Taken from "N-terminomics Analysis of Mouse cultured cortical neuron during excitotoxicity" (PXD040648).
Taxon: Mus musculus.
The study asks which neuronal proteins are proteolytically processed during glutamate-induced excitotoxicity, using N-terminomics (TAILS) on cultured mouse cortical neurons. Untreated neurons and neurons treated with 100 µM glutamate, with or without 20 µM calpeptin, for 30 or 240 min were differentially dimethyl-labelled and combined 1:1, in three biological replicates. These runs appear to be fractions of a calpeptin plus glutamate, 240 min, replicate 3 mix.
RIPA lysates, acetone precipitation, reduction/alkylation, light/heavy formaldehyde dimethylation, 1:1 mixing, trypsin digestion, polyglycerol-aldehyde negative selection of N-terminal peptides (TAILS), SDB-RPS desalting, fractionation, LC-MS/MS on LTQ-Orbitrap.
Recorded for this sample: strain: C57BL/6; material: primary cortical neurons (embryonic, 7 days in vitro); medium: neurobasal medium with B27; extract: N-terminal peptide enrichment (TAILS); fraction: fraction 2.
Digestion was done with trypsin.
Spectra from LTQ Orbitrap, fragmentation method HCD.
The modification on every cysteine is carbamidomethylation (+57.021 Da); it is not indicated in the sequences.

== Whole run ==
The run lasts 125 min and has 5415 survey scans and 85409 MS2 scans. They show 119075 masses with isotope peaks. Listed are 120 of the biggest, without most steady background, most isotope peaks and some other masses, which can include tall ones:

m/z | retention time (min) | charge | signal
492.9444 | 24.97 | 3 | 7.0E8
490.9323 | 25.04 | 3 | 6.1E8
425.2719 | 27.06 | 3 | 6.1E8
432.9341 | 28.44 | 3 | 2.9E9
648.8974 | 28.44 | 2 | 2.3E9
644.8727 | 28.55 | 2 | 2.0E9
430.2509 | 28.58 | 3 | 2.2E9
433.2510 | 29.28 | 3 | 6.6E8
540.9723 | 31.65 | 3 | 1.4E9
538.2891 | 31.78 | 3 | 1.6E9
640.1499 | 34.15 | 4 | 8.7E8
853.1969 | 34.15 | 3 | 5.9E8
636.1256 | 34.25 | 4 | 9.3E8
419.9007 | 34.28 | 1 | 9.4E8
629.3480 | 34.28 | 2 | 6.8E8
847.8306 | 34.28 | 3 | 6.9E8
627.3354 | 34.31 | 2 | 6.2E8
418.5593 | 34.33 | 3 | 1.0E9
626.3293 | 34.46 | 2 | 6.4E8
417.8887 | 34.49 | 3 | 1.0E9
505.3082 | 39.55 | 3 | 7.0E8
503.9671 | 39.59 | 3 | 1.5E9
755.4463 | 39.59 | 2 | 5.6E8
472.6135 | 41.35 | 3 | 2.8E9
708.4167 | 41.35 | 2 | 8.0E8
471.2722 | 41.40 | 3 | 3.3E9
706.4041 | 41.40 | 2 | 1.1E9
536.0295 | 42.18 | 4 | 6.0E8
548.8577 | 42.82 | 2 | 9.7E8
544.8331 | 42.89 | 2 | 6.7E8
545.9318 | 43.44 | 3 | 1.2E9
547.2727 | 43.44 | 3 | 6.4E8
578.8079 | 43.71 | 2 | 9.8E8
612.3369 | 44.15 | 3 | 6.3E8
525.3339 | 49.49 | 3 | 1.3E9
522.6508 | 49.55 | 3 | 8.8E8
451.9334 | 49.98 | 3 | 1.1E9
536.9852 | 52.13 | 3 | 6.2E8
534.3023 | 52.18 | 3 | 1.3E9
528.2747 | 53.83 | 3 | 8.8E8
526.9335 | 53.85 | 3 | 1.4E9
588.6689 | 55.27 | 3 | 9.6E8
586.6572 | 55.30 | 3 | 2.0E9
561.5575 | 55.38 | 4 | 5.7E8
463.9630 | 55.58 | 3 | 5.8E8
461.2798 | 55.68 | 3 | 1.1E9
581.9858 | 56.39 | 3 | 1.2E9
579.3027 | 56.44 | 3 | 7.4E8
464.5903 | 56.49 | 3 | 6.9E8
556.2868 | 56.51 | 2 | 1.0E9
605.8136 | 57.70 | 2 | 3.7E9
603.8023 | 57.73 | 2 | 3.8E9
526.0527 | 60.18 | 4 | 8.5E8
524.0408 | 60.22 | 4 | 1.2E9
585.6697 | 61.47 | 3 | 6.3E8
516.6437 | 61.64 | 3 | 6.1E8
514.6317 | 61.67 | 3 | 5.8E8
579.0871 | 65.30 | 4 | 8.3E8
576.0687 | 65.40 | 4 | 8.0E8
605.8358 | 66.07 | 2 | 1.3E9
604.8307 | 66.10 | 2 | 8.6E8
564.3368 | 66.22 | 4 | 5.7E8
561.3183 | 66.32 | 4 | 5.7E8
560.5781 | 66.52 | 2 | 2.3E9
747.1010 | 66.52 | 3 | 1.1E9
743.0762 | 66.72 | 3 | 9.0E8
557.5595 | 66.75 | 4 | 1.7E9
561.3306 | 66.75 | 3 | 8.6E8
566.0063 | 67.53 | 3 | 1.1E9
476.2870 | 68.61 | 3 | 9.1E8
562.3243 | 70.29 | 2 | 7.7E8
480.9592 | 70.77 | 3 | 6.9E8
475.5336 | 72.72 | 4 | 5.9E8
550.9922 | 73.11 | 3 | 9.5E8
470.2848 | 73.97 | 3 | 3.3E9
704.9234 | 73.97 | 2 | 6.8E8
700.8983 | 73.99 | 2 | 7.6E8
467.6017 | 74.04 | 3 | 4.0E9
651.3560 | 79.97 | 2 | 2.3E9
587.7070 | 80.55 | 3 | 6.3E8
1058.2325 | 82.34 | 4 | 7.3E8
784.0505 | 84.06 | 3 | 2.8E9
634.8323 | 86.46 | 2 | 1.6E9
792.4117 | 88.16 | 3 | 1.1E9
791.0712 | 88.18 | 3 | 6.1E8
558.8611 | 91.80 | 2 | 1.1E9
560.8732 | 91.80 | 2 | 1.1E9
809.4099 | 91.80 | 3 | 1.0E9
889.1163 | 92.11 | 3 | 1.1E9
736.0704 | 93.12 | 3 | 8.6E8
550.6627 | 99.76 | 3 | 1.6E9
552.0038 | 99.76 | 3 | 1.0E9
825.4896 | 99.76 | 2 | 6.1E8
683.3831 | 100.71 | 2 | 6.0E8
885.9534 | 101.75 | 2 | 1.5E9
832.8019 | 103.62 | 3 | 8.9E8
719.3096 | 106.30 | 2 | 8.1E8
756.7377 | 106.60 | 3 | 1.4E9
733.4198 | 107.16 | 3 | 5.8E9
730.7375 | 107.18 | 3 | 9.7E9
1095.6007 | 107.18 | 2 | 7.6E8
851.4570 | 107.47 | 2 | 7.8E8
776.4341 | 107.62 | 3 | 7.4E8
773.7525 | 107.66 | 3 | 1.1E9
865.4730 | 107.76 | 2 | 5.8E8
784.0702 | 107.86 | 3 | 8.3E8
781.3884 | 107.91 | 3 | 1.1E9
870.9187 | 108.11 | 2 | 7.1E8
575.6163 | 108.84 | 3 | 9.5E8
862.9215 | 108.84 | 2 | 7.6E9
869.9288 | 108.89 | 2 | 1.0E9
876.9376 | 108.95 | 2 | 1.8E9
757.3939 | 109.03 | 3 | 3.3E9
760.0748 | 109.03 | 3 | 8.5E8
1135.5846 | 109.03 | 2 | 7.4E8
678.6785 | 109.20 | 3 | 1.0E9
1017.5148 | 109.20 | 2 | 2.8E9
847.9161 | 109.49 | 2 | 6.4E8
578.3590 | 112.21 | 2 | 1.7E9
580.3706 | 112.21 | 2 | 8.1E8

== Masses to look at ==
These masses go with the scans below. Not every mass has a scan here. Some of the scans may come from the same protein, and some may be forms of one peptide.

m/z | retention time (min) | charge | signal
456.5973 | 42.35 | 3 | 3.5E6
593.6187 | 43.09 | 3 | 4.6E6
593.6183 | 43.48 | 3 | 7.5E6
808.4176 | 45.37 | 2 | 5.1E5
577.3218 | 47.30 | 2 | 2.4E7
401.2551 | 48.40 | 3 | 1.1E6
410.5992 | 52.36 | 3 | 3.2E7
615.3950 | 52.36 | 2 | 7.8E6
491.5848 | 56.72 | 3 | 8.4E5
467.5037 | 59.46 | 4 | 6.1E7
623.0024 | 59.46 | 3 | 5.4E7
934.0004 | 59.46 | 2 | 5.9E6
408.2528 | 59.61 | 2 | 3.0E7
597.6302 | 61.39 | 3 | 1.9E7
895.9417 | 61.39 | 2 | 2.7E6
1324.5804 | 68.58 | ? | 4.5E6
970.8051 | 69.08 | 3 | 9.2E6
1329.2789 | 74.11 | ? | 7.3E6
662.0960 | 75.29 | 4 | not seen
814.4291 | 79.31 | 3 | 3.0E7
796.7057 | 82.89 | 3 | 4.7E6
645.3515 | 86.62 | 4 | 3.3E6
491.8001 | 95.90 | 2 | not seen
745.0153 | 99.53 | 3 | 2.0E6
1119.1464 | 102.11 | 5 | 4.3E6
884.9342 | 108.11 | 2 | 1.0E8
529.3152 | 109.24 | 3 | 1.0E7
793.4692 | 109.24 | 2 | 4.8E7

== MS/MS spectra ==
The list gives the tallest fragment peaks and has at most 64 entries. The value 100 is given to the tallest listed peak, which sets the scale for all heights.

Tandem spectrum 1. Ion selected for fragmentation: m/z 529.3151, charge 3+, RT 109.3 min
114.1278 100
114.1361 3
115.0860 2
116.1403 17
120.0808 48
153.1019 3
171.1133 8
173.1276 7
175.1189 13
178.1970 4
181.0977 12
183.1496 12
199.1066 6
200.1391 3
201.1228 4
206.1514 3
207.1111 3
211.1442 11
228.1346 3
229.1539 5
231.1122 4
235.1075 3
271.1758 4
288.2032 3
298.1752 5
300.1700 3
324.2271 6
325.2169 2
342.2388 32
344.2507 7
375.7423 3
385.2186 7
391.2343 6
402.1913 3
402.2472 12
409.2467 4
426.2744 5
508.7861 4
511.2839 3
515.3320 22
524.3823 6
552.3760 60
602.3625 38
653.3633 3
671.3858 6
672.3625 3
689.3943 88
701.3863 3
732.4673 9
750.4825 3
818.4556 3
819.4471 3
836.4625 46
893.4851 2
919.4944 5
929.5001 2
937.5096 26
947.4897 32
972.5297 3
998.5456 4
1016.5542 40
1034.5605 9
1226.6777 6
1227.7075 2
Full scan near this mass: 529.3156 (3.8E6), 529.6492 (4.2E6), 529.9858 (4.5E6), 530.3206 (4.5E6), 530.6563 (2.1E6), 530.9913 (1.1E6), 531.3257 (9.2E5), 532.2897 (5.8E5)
Putative peptide: (+28.03)-ISLPLPTFSSLNLR - strong, 90%
Fragment matches: {"114.1278": "a1", "120.0808": "F immonium", "171.1133": "int. PT-CO", "173.1276": "int. SL-CO", "175.1189": "y1", "181.0977": "int. PT-H2O", "199.1066": "int. PT", "200.1391": "int. LN-CO", "201.1228": "int. SL", "207.1111": "int. FS-CO", "211.1442": "b2-H2O", "228.1346": "int. LN", "229.1539": "b2", "235.1075": "int. FS", "271.1758": "y2-NH3", "288.2032": "y2", "298.1752": "int. SLP", "324.2271": "b3-H2O", "342.2388": "b3", "385.2186": "y3-NH3", "402.2472": "y3", "409.2467": "int. PLPT", "515.3320": "y4", "524.3823": "a5", "552.3760": "b5", "602.3625": "y5", "671.3858": "y6-H2O", "672.3625": "y6-NH3", "689.3943": "y6", "732.4673": "b7-H2O", "750.4825": "b7", "818.4556": "y7-H2O", "836.4625": "y7", "919.4944": "y8-H2O", "937.5096": "y8", "1016.5542": "y9-H2O", "1034.5605": "y9"}

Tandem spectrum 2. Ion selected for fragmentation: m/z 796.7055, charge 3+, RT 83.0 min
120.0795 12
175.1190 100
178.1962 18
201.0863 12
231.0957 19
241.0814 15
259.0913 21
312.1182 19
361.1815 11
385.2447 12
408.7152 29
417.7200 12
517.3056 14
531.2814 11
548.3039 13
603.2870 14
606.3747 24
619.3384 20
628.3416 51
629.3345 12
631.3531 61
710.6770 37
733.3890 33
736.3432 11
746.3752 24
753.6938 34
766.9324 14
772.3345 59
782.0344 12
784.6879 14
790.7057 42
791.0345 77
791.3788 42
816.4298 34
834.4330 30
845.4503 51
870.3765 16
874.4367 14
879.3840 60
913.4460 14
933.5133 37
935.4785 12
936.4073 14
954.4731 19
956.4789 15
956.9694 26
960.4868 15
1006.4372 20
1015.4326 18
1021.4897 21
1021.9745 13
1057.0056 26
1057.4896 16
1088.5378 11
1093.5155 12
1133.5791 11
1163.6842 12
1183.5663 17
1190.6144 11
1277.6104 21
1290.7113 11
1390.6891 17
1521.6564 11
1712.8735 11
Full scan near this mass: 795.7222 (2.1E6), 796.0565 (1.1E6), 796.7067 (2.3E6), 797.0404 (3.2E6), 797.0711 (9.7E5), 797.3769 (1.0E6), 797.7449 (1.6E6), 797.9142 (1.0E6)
Putative peptide: EEAESTLQSFRQDVDNASLAR and a sodium ion in place of a proton (+21.982 Da), position not fixed by the fragments - strong, 90%
Fragment matches: {"120.0795": "F immonium", "175.1190": "y1", "201.0863": "int. EA", "231.0957": "a2", "241.0814": "b2-H2O", "259.0913": "b2", "312.1182": "b3-H2O", "517.3056": "y5", "631.3531": "y6", "710.6770": "y19+++", "746.3752": "y7", "753.6938": "y20+++", "772.3345": "b13++", "790.7057": "precursor-H2O+++", "791.0345": "precursor-NH3+++", "845.4503": "y8", "870.3765": "b15-H2O++", "879.3840": "b15++", "936.4073": "b16++", "954.4731": "y17++", "960.4868": "y9", "1006.4372": "b18-H2O++", "1015.4326": "b18++", "1021.4897": "y18-NH3++", "1057.0056": "y19-NH3++", "1088.5378": "y10"}

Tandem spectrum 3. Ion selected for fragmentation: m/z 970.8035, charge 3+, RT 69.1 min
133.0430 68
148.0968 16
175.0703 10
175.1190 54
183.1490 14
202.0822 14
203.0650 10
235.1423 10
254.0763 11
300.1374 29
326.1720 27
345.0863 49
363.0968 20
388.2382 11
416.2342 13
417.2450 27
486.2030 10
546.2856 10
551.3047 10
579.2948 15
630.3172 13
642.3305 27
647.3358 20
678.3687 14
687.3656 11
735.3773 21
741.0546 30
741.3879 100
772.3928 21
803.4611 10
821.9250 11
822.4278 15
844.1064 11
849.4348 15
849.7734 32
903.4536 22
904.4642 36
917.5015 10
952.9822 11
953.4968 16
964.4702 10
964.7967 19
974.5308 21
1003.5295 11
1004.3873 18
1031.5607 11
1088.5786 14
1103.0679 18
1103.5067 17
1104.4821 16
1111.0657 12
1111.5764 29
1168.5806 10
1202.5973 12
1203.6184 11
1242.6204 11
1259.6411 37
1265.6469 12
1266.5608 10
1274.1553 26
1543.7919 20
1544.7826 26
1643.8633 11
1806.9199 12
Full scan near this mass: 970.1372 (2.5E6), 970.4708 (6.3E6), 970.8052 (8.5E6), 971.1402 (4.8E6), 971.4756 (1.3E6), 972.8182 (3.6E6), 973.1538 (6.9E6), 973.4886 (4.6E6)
Putative peptide: unassigned

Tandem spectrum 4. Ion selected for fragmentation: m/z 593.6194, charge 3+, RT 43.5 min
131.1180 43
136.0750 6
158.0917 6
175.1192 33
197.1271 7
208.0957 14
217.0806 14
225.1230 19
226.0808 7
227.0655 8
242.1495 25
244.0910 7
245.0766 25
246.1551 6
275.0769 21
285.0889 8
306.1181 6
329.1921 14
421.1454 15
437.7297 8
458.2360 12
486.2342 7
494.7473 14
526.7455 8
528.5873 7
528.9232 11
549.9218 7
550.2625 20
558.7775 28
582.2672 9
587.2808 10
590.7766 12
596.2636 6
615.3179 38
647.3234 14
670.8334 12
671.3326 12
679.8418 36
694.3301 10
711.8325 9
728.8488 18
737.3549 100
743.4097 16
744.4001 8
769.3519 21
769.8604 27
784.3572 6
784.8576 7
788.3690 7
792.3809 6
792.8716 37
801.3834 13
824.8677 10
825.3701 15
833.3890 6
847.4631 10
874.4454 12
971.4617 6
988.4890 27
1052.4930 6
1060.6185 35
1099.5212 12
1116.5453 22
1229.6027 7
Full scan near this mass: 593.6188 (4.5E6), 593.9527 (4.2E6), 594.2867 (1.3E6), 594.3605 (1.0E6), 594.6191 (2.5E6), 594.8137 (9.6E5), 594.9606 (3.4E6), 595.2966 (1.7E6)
Putative peptide: LQDEIQNM(+15.99)K(+14.02)E(+14.02)EMAR - very weak, 35% or LQDEIQNM(+15.99)K(+14.02)EE(+14.02)MAR - very weak, 35% or LQDEIQNM(+15.99)KE(+14.02)E(+14.02)MAR - very weak, 15% or LQDEIQNMKE(+14.02)E(+14.02)M(+15.99)AR - very weak, 5%
The site of the modification is ambiguous.
Fragment matches (best match): {"158.0917": "y1-NH3", "175.1192": "y1", "225.1230": "b2-NH3", "242.1495": "b2", "246.1551": "y2", "494.7473": "y8-CH4SO++", "526.7455": "y8++", "558.7775": "y9-CH4SO++", "582.2672": "b5-NH3", "590.7766": "y9++", "615.3179": "y10-CH4SO++", "647.3234": "y10++", "679.8418": "y11-CH4SO++", "711.8325": "y11++", "737.3549": "y12-CH4SO++", "769.3519": "y12++", "769.8604": "y12++ 13C", "801.3834": "y13-CH4SO++", "824.8677": "y13-NH3++", "825.3701": "y13-NH3++ 13C", "833.3890": "y13++", "874.4454": "y7-CH4SO", "988.4890": "y8-CH4SO", "1052.4930": "y8", "1116.5453": "y9-CH4SO"}

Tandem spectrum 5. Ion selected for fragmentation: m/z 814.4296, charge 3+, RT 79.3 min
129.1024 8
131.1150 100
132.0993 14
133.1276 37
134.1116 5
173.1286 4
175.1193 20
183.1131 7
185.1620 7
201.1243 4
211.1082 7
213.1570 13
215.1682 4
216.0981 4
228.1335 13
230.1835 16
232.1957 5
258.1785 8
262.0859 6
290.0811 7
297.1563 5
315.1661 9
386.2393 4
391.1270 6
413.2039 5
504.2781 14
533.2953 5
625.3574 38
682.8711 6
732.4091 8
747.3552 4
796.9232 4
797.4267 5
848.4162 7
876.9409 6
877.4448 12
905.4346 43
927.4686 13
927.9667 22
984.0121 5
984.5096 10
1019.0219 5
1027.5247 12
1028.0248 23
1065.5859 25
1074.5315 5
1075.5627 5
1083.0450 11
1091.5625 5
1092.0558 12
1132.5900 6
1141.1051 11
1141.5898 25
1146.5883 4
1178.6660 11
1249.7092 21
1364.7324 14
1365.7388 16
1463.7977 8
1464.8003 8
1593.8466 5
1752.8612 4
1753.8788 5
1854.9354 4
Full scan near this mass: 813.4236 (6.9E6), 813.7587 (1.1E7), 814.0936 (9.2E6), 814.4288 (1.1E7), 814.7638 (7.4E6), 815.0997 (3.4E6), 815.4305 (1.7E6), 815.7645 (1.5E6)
Putative peptide: (+32.06)-QVQSLTCEVDALK(+32.06)GTNESLER - strong, 90%
Fragment matches: {"133.1276": "a1", "173.1286": "int. SL-CO", "175.1193": "y1", "183.1131": "int. SL-H2O", "201.1243": "int. SL", "216.0981": "int. QS", "228.1335": "int. VQ", "232.1957": "a2", "262.0859": "int. TC", "290.0811": "int. CE", "297.1563": "int. VQS-H2O", "315.1661": "int. VQS", "391.1270": "int. TCE", "504.2781": "y4", "533.2953": "y9++", "625.3574": "y11++", "682.8711": "y12++", "732.4091": "y13++", "747.3552": "y6", "796.9232": "y14++", "797.4267": "b14++", "848.4162": "y7", "876.9409": "y15++", "877.4448": "y15++ 13C", "905.4346": "y8", "927.4686": "y16++", "927.9667": "y16++ 13C", "984.0121": "y17++", "984.5096": "y17++ 13C", "1019.0219": "y18-NH3++", "1027.5247": "y18++", "1028.0248": "y18++ 13C", "1065.5859": "y9", "1083.0450": "y19-NH3++", "1091.5625": "y19++", "1132.5900": "y20-NH3++", "1141.1051": "y20++", "1178.6660": "y10", "1249.7092": "y11", "1364.7324": "y12", "1365.7388": "y12 13C", "1463.7977": "y13", "1464.8003": "y13 13C", "1752.8612": "y15", "1753.8788": "y15 13C"}

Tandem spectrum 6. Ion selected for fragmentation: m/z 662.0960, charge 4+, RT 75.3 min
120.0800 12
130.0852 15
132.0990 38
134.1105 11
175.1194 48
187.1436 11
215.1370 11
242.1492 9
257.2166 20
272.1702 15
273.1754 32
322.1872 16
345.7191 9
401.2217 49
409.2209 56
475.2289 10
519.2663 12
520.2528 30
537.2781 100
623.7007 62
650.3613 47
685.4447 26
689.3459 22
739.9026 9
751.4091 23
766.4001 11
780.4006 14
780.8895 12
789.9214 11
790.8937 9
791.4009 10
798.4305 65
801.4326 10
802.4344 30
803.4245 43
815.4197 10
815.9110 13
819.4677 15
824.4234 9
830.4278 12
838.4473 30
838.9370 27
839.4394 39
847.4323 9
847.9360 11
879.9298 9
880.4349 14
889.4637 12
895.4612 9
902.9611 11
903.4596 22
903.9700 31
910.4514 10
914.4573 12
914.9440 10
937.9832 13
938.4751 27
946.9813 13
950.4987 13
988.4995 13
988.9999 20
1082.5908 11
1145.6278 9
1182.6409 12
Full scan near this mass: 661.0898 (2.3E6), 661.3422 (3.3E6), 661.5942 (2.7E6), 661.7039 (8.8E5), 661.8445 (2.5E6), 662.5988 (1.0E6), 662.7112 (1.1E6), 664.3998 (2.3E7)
Putative peptide: (+32.06)-EK(+32.06)LQEEMLQREEAESTLQSFR - strong, 90%
Fragment matches: {"120.0800": "F immonium", "134.1105": "a1", "175.1194": "y1", "322.1872": "y2", "409.2209": "y3", "519.2663": "y4-H2O", "520.2528": "y4-NH3", "537.2781": "y4", "650.3613": "y5", "739.9026": "b11++", "751.4091": "y6", "790.8937": "y13++", "791.4009": "y13++ 13C", "824.4234": "b20+++", "838.4473": "y7", "847.4323": "y14++", "847.9360": "y14++ 13C", "895.4612": "b14-H2O++"}

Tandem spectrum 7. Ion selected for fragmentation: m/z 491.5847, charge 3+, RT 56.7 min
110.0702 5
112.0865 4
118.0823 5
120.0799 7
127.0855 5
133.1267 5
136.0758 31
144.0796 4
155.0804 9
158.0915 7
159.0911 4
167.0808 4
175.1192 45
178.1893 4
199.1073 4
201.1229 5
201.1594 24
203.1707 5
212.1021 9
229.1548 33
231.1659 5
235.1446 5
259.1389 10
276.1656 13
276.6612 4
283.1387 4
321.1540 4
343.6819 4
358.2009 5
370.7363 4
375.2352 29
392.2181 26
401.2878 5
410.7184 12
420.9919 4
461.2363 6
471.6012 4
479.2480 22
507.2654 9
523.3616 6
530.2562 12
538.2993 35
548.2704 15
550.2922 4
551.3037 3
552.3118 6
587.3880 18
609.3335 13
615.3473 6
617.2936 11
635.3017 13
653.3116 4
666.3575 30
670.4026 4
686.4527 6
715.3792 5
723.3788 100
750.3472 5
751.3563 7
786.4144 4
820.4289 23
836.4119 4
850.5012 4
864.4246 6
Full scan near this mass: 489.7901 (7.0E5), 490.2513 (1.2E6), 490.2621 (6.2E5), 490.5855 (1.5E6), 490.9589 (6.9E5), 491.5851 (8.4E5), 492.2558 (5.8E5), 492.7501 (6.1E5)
Putative peptide: (+28.03)-SLYSSSPGGAYVTR - strong, 90%
Fragment matches: {"112.0865": "R-NH3 immonium", "127.0855": "int. PG-CO", "136.0758": "Y immonium", "155.0804": "int. PG", "158.0915": "y1-NH3", "175.1192": "y1", "201.1229": "int. VT", "201.1594": "a2", "212.1021": "int. PGG", "229.1548": "b2", "259.1389": "y2-NH3", "276.1656": "y2", "283.1387": "int. PGGA", "375.2352": "y3", "392.2181": "b3", "410.7184": "y8++", "461.2363": "b4-H2O", "479.2480": "b4", "538.2993": "y4", "548.2704": "b5-H2O", "609.3335": "y5", "635.3017": "b6-H2O", "653.3116": "b6", "666.3575": "y6", "723.3788": "y7", "820.4289": "y8"}

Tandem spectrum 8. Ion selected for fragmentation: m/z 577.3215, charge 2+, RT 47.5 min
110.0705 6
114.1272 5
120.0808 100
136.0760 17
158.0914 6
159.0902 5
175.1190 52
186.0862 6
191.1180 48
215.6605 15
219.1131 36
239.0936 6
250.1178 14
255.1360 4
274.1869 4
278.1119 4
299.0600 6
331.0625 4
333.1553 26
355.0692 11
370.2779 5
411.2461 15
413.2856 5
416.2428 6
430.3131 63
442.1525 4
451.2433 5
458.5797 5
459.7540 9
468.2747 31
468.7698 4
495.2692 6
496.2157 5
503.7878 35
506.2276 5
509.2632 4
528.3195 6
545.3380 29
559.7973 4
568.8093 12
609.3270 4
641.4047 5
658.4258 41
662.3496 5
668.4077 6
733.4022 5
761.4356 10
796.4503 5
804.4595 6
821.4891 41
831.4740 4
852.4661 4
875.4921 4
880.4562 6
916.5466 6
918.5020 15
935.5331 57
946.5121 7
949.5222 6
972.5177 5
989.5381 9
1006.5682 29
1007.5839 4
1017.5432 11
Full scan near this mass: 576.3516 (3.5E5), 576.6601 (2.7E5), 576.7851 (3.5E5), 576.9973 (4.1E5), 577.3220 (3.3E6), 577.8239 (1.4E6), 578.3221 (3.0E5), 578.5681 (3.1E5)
Putative peptide: FANYIDK(+28.03)VR - strong, 90%
Fragment matches: {"120.0808": "F immonium", "136.0760": "Y immonium", "158.0914": "y1-NH3", "175.1190": "y1", "186.0862": "int. AN", "191.1180": "a2", "219.1131": "b2", "250.1178": "int. NY-CO", "274.1869": "y2", "278.1119": "int. NY", "333.1553": "b3", "411.2461": "y6++", "413.2856": "y3-NH3", "430.3131": "y3", "459.7540": "y7-NH3++", "468.2747": "y7++", "495.2692": "y8-NH3++", "496.2157": "b4", "503.7878": "y8++", "506.2276": "int. NYID", "528.3195": "y4-NH3", "545.3380": "y4", "568.8093": "precursor-NH3++", "641.4047": "y5-NH3", "658.4258": "y5", "804.4595": "y6-NH3", "821.4891": "y6", "852.4661": "a7", "880.4562": "b7", "918.5020": "y7-NH3", "935.5331": "y7", "989.5381": "y8-NH3", "1006.5682": "y8"}

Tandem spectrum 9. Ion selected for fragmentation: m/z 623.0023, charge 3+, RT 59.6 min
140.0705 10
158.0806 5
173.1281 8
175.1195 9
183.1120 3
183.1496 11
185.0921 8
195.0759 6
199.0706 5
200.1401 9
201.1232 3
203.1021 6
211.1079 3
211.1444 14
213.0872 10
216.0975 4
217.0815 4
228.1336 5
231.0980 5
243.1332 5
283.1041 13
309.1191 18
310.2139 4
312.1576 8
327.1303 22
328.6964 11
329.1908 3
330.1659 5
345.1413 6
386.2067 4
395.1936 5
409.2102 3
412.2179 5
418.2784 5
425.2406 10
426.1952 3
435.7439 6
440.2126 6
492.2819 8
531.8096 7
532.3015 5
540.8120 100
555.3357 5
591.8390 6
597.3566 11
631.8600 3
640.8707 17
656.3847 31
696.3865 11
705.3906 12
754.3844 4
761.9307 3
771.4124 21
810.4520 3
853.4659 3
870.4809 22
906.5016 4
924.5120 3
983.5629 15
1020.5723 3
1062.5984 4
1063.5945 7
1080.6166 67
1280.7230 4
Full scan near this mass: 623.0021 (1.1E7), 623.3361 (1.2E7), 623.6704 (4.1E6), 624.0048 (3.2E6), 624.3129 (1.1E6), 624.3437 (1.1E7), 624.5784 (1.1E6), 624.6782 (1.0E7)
Putative peptide: ETNLESLPLVDTHSK(+28.03)R - strong, 90%
Fragment matches: {"173.1281": "int. SL-CO", "175.1195": "y1", "183.1120": "int. SL-H2O", "183.1496": "int. LP-CO", "199.0706": "int. ES-H2O", "200.1401": "int. NL-CO", "201.1232": "int. SL", "203.1021": "a2", "211.1444": "int. LP", "213.0872": "b2-H2O", "216.0975": "int. TN", "217.0815": "int. ES", "228.1336": "int. NL", "231.0980": "b2", "243.1332": "int. LE", "310.2139": "int. PLV", "312.1576": "int. LES-H2O", "327.1303": "b3-H2O", "328.6964": "y5++", "330.1659": "int. LES", "345.1413": "b3", "386.2067": "y6++", "418.2784": "y3", "425.2406": "int. PLVD", "435.7439": "y7++", "440.2126": "b4-H2O", "492.2819": "y8++", "531.8096": "y9-H2O++", "532.3015": "y9-NH3++", "540.8120": "y9++", "555.3357": "y4", "597.3566": "y10++", "631.8600": "y11-H2O++", "640.8707": "y11++", "656.3847": "y5", "696.3865": "y12-H2O++", "705.3906": "y12++", "754.3844": "y6-NH3", "761.9307": "y13++", "771.4124": "y6", "870.4809": "y7", "983.5629": "y8", "1062.5984": "y9-H2O", "1063.5945": "y9-NH3", "1080.6166": "y9", "1280.7230": "y11"}

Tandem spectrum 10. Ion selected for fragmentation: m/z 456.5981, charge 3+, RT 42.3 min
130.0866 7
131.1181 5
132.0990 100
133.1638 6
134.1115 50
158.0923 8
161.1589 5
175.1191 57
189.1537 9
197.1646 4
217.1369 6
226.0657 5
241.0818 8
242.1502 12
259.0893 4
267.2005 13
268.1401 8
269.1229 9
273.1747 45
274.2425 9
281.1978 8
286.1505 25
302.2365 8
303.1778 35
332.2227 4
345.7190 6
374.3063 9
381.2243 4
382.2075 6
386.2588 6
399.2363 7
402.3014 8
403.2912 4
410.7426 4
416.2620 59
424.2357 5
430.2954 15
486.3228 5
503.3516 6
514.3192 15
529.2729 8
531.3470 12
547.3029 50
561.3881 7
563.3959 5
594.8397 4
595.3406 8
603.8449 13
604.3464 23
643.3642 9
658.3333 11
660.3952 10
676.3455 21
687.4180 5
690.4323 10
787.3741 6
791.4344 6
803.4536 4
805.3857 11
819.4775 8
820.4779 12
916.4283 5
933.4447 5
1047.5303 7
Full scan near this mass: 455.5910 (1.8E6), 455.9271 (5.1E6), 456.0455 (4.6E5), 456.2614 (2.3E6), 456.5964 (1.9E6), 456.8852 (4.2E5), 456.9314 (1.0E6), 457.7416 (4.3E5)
Putative peptide: (+32.06)-EK(+32.06)LQEEMLQR - strong, 90%
Fragment matches: {"134.1115": "a1", "158.0923": "y1-NH3", "175.1191": "y1", "242.1502": "int. LQ", "274.2425": "int. K(+32.06)L", "286.1505": "y2-NH3", "303.1778": "y2", "399.2363": "y3-NH3", "402.3014": "int. K(+32.06)LQ", "416.2620": "y3", "531.3470": "int. K(+32.06)LQE", "547.3029": "y4", "563.3959": "b4", "594.8397": "y9-H2O++", "603.8449": "y9++", "658.3333": "y5-H2O", "676.3455": "y5", "787.3741": "y6-H2O", "805.3857": "y6", "916.4283": "y7-NH3", "933.4447": "y7"}

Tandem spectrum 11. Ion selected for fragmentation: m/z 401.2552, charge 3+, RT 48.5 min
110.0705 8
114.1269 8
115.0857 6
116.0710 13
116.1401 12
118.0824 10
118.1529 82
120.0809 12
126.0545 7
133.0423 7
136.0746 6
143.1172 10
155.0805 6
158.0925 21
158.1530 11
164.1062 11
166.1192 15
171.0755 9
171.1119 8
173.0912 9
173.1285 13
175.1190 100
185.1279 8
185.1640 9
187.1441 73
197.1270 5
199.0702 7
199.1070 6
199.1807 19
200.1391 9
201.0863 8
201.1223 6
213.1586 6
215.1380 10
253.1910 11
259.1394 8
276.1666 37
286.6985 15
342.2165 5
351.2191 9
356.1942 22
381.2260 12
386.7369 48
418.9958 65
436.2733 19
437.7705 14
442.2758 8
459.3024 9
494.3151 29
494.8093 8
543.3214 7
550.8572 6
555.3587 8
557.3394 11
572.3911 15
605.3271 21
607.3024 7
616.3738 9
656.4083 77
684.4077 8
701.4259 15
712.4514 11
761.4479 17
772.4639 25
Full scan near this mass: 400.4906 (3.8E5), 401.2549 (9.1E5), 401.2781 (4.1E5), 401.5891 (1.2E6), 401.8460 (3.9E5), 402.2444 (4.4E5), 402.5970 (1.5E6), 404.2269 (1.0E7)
Putative peptide: TLLIK(+28.03)TVETR - strong, 90%
Fragment matches: {"158.0925": "y1-NH3", "175.1190": "y1", "187.1441": "a2", "197.1270": "b2-H2O", "215.1380": "b2", "259.1394": "y2-NH3", "276.1666": "y2", "381.2260": "y6++", "437.7705": "y7++", "494.3151": "y8++", "550.8572": "y9++", "605.3271": "y5", "761.4479": "y6"}

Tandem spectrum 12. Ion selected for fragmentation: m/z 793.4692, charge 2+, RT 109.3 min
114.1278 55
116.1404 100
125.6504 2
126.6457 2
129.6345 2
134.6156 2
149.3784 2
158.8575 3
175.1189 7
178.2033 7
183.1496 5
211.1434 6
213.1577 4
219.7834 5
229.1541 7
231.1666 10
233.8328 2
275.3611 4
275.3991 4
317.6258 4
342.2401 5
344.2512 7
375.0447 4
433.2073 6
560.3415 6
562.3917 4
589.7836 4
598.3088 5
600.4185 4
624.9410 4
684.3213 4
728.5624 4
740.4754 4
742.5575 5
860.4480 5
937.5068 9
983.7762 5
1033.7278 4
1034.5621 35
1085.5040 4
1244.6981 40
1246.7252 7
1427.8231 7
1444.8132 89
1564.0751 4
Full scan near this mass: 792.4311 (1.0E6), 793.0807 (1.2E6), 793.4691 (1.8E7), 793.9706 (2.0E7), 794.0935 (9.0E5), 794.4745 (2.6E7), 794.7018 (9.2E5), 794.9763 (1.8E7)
Putative peptide: (+28.03)-ISLPLPTFSSLNLR - weak, 40%
Fragment matches: {"114.1278": "a1", "175.1189": "y1", "211.1434": "b2-H2O", "229.1541": "b2", "342.2401": "b3", "433.2073": "int. PTFS", "937.5068": "y8", "1034.5621": "y9", "1244.6981": "y11", "1444.8132": "y13"}

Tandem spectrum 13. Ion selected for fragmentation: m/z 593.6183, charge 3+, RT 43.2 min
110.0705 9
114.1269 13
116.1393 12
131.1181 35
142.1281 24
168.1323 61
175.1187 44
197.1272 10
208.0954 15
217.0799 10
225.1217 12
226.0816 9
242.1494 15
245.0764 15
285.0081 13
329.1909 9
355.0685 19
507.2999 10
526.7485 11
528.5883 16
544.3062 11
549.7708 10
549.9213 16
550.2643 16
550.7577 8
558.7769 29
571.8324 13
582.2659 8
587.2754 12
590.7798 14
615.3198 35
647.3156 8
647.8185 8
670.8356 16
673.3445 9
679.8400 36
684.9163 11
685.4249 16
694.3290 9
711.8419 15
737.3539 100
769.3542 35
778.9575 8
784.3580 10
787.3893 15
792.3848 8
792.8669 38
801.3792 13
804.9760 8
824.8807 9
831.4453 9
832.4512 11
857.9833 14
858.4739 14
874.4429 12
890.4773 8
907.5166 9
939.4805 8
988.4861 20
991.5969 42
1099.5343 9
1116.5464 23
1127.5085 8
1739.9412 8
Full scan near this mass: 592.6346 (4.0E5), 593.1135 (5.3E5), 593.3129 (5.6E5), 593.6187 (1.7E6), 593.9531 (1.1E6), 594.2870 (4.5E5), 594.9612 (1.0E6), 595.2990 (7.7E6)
Putative peptide: LQDEIQNM(+15.99)K(+14.02)E(+14.02)EMAR - very weak, 35% or LQDEIQNM(+15.99)K(+14.02)EE(+14.02)MAR - very weak, 35% or LQDEIQNM(+15.99)KE(+14.02)E(+14.02)MAR - very weak, 15% or LQDEIQNMKE(+14.02)E(+14.02)M(+15.99)AR - very weak, 5%
The site of the modification is ambiguous.
Fragment matches (best match): {"175.1187": "y1", "225.1217": "b2-NH3", "242.1494": "b2", "526.7485": "y8++", "558.7769": "y9-CH4SO++", "582.2659": "b5-NH3", "590.7798": "y9++", "615.3198": "y10-CH4SO++", "647.3156": "y10++", "647.8185": "y10++ 13C", "679.8400": "y11-CH4SO++", "711.8419": "y11++", "737.3539": "y12-CH4SO++", "769.3542": "y12++", "824.8807": "y13-NH3++", "874.4429": "y7-CH4SO", "988.4861": "y8-CH4SO", "1116.5464": "y9-CH4SO"}

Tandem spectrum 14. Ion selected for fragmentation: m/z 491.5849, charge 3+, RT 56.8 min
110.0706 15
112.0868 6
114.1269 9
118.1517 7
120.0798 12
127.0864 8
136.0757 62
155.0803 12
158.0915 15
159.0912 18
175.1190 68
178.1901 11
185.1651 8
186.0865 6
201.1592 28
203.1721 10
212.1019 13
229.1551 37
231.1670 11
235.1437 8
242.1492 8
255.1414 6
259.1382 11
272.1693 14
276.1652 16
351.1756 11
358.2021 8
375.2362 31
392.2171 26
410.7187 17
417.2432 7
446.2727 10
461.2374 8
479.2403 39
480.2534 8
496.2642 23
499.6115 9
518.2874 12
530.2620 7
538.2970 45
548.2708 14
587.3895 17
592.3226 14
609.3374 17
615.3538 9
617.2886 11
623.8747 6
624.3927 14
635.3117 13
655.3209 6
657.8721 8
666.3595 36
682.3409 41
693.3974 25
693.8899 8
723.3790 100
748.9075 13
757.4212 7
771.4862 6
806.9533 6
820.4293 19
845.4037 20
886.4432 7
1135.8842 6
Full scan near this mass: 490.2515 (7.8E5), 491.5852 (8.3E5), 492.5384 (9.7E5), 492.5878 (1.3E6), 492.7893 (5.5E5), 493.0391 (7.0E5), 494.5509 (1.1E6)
Same precursor as scan 7 and at about the same time. The peaks in common include that scan's y2, y3, y4, y5, y6, y7, y8 and y8++.
Putative peptide: (+28.03)-SLYSSSPGGAYVTR - strong, 90%
Fragment matches: {"112.0868": "R-NH3 immonium", "127.0864": "int. PG-CO", "136.0757": "Y immonium", "155.0803": "int. PG", "158.0915": "y1-NH3", "175.1190": "y1", "186.0865": "int. GGA", "201.1592": "a2", "212.1019": "int. PGG", "229.1551": "b2", "259.1382": "y2-NH3", "276.1652": "y2", "358.2021": "y3-NH3", "375.2362": "y3", "392.2171": "b3", "410.7187": "y8++", "461.2374": "b4-H2O", "538.2970": "y4", "548.2708": "b5-H2O", "609.3374": "y5", "635.3117": "b6-H2O", "666.3595": "y6", "723.3790": "y7", "820.4293": "y8"}

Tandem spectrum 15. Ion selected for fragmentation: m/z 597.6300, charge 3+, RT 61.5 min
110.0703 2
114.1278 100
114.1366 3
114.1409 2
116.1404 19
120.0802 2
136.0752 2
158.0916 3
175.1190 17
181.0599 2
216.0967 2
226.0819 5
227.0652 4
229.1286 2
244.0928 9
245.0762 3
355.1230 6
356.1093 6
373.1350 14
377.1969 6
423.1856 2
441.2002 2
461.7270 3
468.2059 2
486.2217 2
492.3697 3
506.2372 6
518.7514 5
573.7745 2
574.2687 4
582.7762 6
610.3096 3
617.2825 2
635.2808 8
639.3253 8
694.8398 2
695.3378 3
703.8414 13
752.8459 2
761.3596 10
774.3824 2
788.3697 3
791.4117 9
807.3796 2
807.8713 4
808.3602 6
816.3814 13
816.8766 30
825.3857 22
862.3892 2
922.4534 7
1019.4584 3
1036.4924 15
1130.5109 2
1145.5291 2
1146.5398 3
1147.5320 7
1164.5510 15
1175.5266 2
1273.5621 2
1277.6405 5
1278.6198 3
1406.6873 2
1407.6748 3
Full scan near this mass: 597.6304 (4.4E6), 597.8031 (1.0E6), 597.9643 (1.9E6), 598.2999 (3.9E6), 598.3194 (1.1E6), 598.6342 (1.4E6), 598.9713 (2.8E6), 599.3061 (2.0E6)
Putative peptide: (+28.03)-LQDEIQNMK(+28.03)EEMAR - strong, 90%
Fragment matches: {"114.1278": "a1", "158.0916": "y1-NH3", "175.1190": "y1", "216.0967": "int. QD-CO", "227.0652": "int. DE-H2O", "229.1286": "y2-NH3", "244.0928": "int. QD", "245.0762": "int. DE", "355.1230": "int. QDE-H2O", "373.1350": "int. QDE", "377.1969": "y3", "461.7270": "y7++", "486.2217": "int. QDEI", "506.2372": "y4", "518.7514": "y8++", "573.7745": "y9-H2O++", "574.2687": "y9-NH3++", "582.7762": "y9++", "610.3096": "b5-NH3", "617.2825": "y5-H2O", "635.2808": "y5", "639.3253": "y10++", "694.8398": "y11-H2O++", "695.3378": "y11-NH3++", "703.8414": "y11++", "752.8459": "y12-NH3++", "761.3596": "y12++", "774.3824": "y6-NH3", "791.4117": "y6", "816.3814": "y13-H2O++", "816.8766": "y13-NH3++", "825.3857": "y13++", "922.4534": "y7", "1019.4584": "y8-NH3", "1036.4924": "y8", "1146.5398": "y9-H2O", "1147.5320": "y9-NH3", "1164.5510": "y9", "1277.6405": "y10", "1406.6873": "y11"}

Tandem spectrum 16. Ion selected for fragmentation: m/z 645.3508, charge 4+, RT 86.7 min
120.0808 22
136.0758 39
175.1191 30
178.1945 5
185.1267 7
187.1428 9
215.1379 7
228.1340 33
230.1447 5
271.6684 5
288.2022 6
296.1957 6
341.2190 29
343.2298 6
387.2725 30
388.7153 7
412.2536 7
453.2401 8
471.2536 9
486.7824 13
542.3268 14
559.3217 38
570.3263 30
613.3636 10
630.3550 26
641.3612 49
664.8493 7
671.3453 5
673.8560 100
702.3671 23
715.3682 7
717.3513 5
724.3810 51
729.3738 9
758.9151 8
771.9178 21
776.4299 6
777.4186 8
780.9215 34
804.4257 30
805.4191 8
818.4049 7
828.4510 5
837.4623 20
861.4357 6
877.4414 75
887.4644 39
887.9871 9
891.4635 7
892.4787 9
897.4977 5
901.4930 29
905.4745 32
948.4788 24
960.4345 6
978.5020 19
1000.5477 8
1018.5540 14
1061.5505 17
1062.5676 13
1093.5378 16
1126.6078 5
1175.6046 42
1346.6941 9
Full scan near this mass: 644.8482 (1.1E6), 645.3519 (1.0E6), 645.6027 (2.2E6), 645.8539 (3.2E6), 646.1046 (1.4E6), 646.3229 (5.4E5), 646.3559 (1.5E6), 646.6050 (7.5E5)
Putative peptide: AGEK(+28.03)GVAYTLLTPK(+28.03)DSNFAGDLVR - strong, 85%
Fragment matches: {"120.0808": "F immonium", "136.0758": "Y immonium", "175.1191": "y1", "187.1428": "int. TL-CO", "215.1379": "int. TL", "228.1340": "int. GVA", "387.2725": "y3", "453.2401": "b9++", "471.2536": "b5", "542.3268": "a6", "559.3217": "y5", "570.3263": "b6", "613.3636": "a7", "630.3550": "y6", "641.3612": "b7", "664.8493": "y12-H2O++", "673.8560": "y12++", "715.3682": "y13-H2O++", "717.3513": "int. PK(+28.03)DSNF", "724.3810": "y13++", "771.9178": "y14-H2O++", "776.4299": "a8", "777.4186": "y7", "780.9215": "y14++", "804.4257": "b8", "828.4510": "y15-H2O++", "837.4623": "y15++", "887.4644": "b9-H2O", "887.9871": "y16++", "891.4635": "y8", "892.4787": "b17-H2O++", "901.4930": "b17++", "905.4745": "b9", "978.5020": "y9", "1000.5477": "b10-H2O", "1018.5540": "b10", "1093.5378": "y10", "1346.6941": "y12"}

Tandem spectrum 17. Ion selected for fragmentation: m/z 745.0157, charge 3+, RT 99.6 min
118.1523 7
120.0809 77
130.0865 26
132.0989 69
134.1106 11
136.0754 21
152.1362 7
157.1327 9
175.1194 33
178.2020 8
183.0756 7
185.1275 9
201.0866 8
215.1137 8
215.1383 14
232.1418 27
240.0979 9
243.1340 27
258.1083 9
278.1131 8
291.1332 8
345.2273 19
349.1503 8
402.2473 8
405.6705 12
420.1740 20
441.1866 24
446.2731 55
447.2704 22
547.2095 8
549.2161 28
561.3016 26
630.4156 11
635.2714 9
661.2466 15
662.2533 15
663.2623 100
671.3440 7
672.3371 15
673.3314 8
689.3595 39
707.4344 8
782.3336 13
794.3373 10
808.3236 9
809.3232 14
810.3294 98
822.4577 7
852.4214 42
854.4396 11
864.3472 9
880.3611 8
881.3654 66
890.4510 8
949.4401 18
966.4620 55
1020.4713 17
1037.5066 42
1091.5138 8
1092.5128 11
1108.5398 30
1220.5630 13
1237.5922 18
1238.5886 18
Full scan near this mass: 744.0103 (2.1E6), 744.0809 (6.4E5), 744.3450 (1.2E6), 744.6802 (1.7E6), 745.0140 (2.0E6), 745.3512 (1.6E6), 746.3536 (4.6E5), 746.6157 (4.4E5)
Putative peptide: (+32.06)-EMEENFALEAANYQDTIGR - strong, 90%
Fragment matches: {"120.0809": "F immonium", "134.1106": "a1", "136.0754": "Y immonium", "157.1327": "int. AL-CO", "175.1194": "y1", "183.0756": "int. EA-H2O", "185.1275": "int. AL", "201.0866": "int. EA", "215.1137": "y2-NH3", "215.1383": "int. TI", "232.1418": "y2", "243.1340": "int. LE", "278.1131": "int. NY", "345.2273": "y3", "349.1503": "int. ANY", "446.2731": "y4", "561.3016": "y5", "671.3440": "y6-H2O", "672.3371": "y6-NH3", "689.3595": "y6", "794.3373": "b6-H2O", "852.4214": "y7", "949.4401": "y8-NH3", "966.4620": "y8", "1020.4713": "y9-NH3", "1037.5066": "y9", "1091.5138": "y10-NH3", "1092.5128": "y10-NH3 13C", "1108.5398": "y10", "1220.5630": "y11-NH3", "1237.5922": "y11", "1238.5886": "y11 13C"}

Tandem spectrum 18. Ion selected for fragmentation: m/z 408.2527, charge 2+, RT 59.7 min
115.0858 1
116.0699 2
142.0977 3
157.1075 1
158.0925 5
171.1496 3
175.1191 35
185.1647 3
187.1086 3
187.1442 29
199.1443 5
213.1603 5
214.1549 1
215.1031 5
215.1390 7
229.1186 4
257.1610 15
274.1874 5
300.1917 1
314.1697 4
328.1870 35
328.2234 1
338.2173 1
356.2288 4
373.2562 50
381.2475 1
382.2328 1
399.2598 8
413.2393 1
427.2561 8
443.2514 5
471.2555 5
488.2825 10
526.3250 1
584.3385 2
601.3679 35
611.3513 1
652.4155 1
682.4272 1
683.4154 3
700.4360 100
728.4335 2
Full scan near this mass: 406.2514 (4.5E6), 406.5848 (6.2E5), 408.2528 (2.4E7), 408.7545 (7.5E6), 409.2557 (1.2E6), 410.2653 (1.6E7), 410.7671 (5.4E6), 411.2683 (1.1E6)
Putative peptide: TLLAELR - weak, 45% or (+28.03)-SVLEAIR - very weak, 5% or (+28.03)-SVLEALR - very weak, 5%
Fragment matches (best match): {"157.1075": "y1-H2O", "158.0925": "y1-NH3", "175.1191": "y1", "187.1442": "a2", "215.1390": "b2", "314.1697": "int. LAE", "328.2234": "b3", "381.2475": "b4-H2O", "399.2598": "b4", "427.2561": "int. LLAE", "471.2555": "y4-NH3", "488.2825": "y4", "584.3385": "y5-NH3", "601.3679": "y5"}

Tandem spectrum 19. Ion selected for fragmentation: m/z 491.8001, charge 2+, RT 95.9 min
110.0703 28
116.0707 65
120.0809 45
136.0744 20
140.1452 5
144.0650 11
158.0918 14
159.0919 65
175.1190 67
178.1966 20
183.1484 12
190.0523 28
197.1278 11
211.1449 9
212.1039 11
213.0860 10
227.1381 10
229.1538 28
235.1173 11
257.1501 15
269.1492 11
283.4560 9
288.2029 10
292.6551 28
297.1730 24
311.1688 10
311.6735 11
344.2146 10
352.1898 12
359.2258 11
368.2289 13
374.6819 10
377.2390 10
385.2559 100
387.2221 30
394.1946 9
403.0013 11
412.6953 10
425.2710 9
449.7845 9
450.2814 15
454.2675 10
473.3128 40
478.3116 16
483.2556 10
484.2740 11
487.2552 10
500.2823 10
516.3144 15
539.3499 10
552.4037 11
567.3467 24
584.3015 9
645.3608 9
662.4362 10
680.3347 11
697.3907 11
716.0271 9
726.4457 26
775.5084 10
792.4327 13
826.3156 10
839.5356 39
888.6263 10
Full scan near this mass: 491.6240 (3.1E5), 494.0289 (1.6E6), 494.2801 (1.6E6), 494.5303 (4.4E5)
Putative peptide: (+28.03)-DILIDPIR - strong, 90%
Fragment matches: {"116.0707": "a1", "144.0650": "b1", "158.0918": "y1-NH3", "175.1190": "y1", "229.1538": "a2", "257.1501": "b2", "288.2029": "y2", "368.2289": "y3-NH3", "385.2559": "y3", "483.2556": "y4-NH3", "500.2823": "y4", "726.4457": "y6", "839.5356": "y7"}

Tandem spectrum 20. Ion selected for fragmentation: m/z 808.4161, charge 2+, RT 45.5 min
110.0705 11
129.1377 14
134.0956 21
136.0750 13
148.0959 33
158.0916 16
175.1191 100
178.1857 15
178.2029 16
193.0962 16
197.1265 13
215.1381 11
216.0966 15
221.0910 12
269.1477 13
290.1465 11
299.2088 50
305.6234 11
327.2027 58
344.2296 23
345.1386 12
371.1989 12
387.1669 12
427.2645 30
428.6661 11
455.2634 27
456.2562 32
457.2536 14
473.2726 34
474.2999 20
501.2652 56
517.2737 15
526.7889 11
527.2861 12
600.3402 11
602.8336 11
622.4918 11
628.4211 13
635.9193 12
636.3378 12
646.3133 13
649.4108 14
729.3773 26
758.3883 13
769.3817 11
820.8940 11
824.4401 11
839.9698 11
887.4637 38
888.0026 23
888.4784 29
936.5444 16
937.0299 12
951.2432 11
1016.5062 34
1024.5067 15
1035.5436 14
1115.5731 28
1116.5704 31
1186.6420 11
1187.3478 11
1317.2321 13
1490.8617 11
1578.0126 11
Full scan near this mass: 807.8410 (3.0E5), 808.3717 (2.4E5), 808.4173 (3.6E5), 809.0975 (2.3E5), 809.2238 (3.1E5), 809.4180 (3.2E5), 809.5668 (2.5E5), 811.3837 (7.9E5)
Putative peptide: TNEK(+28.03)VELQELNDR - strong, 90%
Fragment matches: {"158.0916": "y1-NH3", "175.1191": "y1", "216.0966": "b2", "290.1465": "y2", "345.1386": "b3", "387.1669": "y3-NH3", "473.2726": "a4", "501.2652": "b4", "517.2737": "y4", "600.3402": "b5", "646.3133": "y5", "729.3773": "b6", "824.4401": "b7-H2O", "887.4637": "y7", "1016.5062": "y8", "1115.5731": "y9", "1116.5704": "y9 13C"}

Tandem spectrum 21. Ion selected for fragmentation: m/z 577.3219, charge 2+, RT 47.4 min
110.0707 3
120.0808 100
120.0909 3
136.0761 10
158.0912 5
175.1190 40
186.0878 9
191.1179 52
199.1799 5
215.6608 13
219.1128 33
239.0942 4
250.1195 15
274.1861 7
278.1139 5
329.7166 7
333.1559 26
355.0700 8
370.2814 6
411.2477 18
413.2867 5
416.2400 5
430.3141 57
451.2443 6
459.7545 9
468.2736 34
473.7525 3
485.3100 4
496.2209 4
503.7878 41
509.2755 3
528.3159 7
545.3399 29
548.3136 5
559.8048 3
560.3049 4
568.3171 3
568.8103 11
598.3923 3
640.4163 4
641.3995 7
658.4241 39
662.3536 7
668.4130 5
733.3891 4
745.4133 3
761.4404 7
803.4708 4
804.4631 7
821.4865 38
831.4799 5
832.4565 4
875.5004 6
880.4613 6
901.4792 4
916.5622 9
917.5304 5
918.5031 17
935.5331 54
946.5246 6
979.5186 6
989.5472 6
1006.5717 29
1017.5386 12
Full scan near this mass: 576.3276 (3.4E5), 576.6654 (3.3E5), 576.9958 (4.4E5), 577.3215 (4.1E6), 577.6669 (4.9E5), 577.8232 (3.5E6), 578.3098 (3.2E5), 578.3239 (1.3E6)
Same precursor as scan 8 and at about the same time. Shared peaks include scan 8's y4, y5, y6, y6++, y7, y7++, y8 and y8++.
Putative peptide: FANYIDK(+28.03)VR - strong, 90%
Fragment matches: {"120.0808": "F immonium", "136.0761": "Y immonium", "158.0912": "y1-NH3", "175.1190": "y1", "186.0878": "int. AN", "191.1179": "a2", "219.1128": "b2", "250.1195": "int. NY-CO", "274.1861": "y2", "278.1139": "int. NY", "329.7166": "y5++", "333.1559": "b3", "411.2477": "y6++", "413.2867": "y3-NH3", "430.3141": "y3", "459.7545": "y7-NH3++", "468.2736": "y7++", "496.2209": "b4", "503.7878": "y8++", "528.3159": "y4-NH3", "545.3399": "y4", "568.3171": "precursor-H2O++", "568.8103": "precursor-NH3++", "640.4163": "y5-H2O", "641.3995": "y5-NH3", "658.4241": "y5", "803.4708": "y6-H2O", "804.4631": "y6-NH3", "821.4865": "y6", "880.4613": "b7", "917.5304": "y7-H2O", "918.5031": "y7-NH3", "935.5331": "y7", "979.5186": "b8", "989.5472": "y8-NH3", "1006.5717": "y8"}

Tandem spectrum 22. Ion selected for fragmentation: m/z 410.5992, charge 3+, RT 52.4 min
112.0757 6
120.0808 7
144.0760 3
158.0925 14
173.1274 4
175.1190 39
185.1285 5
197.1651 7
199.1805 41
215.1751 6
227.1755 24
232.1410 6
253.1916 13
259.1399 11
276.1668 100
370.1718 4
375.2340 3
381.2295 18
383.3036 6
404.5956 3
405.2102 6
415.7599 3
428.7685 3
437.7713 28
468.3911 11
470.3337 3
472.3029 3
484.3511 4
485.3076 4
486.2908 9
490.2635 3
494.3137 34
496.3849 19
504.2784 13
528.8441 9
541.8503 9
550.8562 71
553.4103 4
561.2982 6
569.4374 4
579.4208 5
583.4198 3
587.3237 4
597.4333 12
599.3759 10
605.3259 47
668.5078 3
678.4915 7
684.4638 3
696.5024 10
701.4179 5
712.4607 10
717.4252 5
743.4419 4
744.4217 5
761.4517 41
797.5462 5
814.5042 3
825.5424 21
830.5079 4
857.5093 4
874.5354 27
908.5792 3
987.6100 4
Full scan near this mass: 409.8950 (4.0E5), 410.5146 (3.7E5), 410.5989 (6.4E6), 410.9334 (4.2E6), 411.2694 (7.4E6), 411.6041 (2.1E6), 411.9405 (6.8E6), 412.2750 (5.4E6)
Compared with scan 11, this peptide measures about 28.03 Da heavier. Shared peaks include that scan's y1, y2, y5, y6, y6++, y7++, y8++ and y9++.
Putative peptide: (+28.03)-TLLIK(+28.03)TVETR - strong, 90%
Fragment matches: {"158.0925": "y1-NH3", "175.1190": "y1", "199.1805": "int. LL-CO", "215.1751": "a2", "227.1755": "int. LL", "259.1399": "y2-NH3", "276.1668": "y2", "381.2295": "y6++", "383.3036": "int. LIK(+28.03)", "404.5956": "precursor-H2O+++", "405.2102": "y3", "428.7685": "y7-H2O++", "437.7713": "y7++", "470.3337": "int. IK(+28.03)TV", "484.3511": "int. LIK(+28.03)T", "485.3076": "y8-H2O++", "486.2908": "int. K(+28.03)TVE", "494.3137": "y8++", "496.3849": "int. LLIK(+28.03)", "504.2784": "y4", "541.8503": "y9-H2O++", "550.8562": "y9++", "605.3259": "y5", "743.4419": "y6-H2O", "744.4217": "y6-NH3", "761.4517": "y6", "857.5093": "y7-NH3", "874.5354": "y7"}

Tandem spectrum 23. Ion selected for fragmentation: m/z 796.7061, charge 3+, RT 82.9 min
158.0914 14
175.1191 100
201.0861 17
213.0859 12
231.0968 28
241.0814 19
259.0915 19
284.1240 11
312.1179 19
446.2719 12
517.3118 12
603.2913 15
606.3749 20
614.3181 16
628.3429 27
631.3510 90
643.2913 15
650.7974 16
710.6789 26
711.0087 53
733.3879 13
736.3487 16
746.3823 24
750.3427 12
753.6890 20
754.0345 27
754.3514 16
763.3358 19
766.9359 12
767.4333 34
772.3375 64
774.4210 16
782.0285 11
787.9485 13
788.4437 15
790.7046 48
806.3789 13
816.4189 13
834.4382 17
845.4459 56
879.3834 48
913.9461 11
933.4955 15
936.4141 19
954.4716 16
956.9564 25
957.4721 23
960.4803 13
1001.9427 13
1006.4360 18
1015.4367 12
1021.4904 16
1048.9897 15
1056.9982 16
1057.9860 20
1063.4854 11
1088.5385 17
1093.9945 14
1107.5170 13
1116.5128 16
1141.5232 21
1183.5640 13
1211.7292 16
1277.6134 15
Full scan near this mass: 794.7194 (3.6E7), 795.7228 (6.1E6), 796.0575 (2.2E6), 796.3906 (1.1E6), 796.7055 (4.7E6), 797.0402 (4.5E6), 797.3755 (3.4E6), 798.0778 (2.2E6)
Same precursor as scan 2 and at about the same time. Shared peaks include scan 2's y6, y7, y8, y9, y10, y17++, y19+++ and y20+++.
Putative peptide: EEAESTLQSFRQDVDNASLAR plus a sodium ion in place of a proton (+21.982 Da), site not determined - strong, 90%
Fragment matches: {"158.0914": "y1-NH3", "175.1191": "y1", "201.0861": "int. EA", "231.0968": "a2", "241.0814": "b2-H2O", "259.0915": "b2", "312.1179": "b3-H2O", "446.2719": "y4", "517.3118": "y5", "614.3181": "y6-NH3", "631.3510": "y6", "650.7974": "b11++", "710.6789": "y19+++", "711.0087": "y19+++ 13C", "746.3823": "y7", "753.6890": "y20+++", "763.3358": "b13-H2O++", "772.3375": "b13++", "790.7046": "precursor-H2O+++", "845.4459": "y8", "879.3834": "b15++", "936.4141": "b16++", "954.4716": "y17++", "960.4803": "y9", "1006.4360": "b18-H2O++", "1015.4367": "b18++", "1021.4904": "y18-NH3++", "1056.9982": "y19-NH3++", "1063.4854": "b19-NH3++", "1088.5385": "y10", "1107.5170": "b20++"}

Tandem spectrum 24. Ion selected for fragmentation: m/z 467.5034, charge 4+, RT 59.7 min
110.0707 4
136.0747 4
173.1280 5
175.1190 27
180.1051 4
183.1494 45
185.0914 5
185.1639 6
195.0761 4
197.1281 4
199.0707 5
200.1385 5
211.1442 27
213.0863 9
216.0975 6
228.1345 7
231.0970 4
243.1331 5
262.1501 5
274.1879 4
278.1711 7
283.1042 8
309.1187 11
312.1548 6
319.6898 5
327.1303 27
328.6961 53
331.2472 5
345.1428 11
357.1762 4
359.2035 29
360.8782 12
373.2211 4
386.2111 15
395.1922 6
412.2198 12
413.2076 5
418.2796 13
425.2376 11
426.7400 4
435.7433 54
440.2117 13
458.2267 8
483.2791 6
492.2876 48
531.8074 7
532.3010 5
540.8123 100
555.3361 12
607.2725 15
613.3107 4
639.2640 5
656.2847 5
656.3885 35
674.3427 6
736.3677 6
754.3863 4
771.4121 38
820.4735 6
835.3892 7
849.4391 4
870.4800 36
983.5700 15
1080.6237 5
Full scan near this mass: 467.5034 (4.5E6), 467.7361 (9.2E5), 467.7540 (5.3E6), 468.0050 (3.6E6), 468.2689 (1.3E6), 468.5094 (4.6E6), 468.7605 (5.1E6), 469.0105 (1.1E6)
Same neutral mass as scan 9, at another charge and at about the same time. The peaks in common include that scan's y6, y6++, y7, y7++, y8, y8++, y9 and y9++.
Putative peptide: ETNLESLPLVDTHSK(+28.03)R - strong, 90%
Fragment matches: {"110.0707": "H immonium", "175.1190": "y1", "183.1494": "int. LP-CO", "200.1385": "int. NL-CO", "211.1442": "int. LP", "213.0863": "b2-H2O", "216.0975": "int. TN", "228.1345": "int. NL", "231.0970": "b2", "243.1331": "int. LE", "278.1711": "y4++", "319.6898": "y5-H2O++", "327.1303": "b3-H2O", "328.6961": "y5++", "331.2472": "y2", "345.1428": "b3", "357.1762": "int. NLE", "360.8782": "y9+++", "386.2111": "y6++", "418.2796": "y3", "425.2376": "int. PLVD", "426.7400": "y7-H2O++", "435.7433": "y7++", "440.2117": "b4-H2O", "458.2267": "b4", "483.2791": "y8-H2O++", "492.2876": "y8++", "531.8074": "y9-H2O++", "532.3010": "y9-NH3++", "540.8123": "y9++", "555.3361": "y4", "656.2847": "b6-H2O", "656.3885": "y5", "754.3863": "y6-NH3", "771.4121": "y6", "870.4800": "y7", "983.5700": "y8", "1080.6237": "y9"}

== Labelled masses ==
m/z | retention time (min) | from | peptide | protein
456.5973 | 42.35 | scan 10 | (+32.06)-EK(+32.06)LQEEMLQR | Vim
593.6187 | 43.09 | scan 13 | LQDEIQNM(+15.99)K(+14.02)E(+14.02)EMAR (site uncertain) | Vim
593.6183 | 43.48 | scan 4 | LQDEIQNM(+15.99)K(+14.02)E(+14.02)EMAR (site uncertain) | Vim
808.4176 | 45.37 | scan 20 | TNEK(+28.03)VELQELNDR | Vim (or a close relative)
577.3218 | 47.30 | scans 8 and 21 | FANYIDK(+28.03)VR | Vim
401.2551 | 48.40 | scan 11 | TLLIK(+28.03)TVETR | Vim
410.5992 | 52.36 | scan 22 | (+28.03)-TLLIK(+28.03)TVETR | Vim
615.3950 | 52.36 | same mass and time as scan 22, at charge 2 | (+28.03)-TLLIK(+28.03)TVETR | Vim
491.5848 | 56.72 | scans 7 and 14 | (+28.03)-SLYSSSPGGAYVTR | Vim
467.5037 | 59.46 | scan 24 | ETNLESLPLVDTHSK(+28.03)R | Vim
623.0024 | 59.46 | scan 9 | ETNLESLPLVDTHSK(+28.03)R | Vim
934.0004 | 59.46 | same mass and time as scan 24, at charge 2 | ETNLESLPLVDTHSK(+28.03)R | Vim
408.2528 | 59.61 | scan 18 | TLLAELR (only a guess) | -
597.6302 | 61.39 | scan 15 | (+28.03)-LQDEIQNMK(+28.03)EEMAR | Vim
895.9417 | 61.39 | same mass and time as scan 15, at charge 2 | (+28.03)-LQDEIQNMK(+28.03)EEMAR | Vim
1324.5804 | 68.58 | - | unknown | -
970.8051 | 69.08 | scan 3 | unknown | -
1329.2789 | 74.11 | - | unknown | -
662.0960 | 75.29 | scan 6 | (+32.06)-EK(+32.06)LQEEMLQREEAESTLQSFR | Vim
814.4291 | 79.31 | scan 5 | (+32.06)-QVQSLTCEVDALK(+32.06)GTNESLER | Vim
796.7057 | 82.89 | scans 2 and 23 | EEAESTLQSFRQDVDNASLAR, carrying a sodium ion in place of a proton (+21.982 Da) at an undetermined site | Vim
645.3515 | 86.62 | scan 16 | AGEK(+28.03)GVAYTLLTPK(+28.03)DSNFAGDLVR | Ddx42
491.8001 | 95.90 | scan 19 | (+28.03)-DILIDPIR | Ddx42
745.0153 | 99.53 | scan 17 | (+32.06)-EMEENFALEAANYQDTIGR | Vim
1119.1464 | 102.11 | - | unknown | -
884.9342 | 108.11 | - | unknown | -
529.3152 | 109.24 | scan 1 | (+28.03)-ISLPLPTFSSLNLR | Vim
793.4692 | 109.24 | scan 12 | (+28.03)-ISLPLPTFSSLNLR (only a guess) | Vim, if the peptide is right

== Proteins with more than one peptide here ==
- Scans 1, 2, 4, 5, 6, 7, 8, 9, 10, 11, 13, 14, 15, 17, 20, 21, 22, 23 and 24: 12 peptides of Vimentin (Vim, P20152). These scans cover residues 51-64, 101-122, 187-217, 322-342, 346-378 and 411-450 of its 466 residues. 1 of the peptides could also come from a close relative. Scan 12 may belong here too.
- Scans 16 and 19: 2 peptides of ATP-dependent RNA helicase DDX42 (Ddx42, Q810A7). These scans cover residues 451-458 and 592-615 of its 929 residues.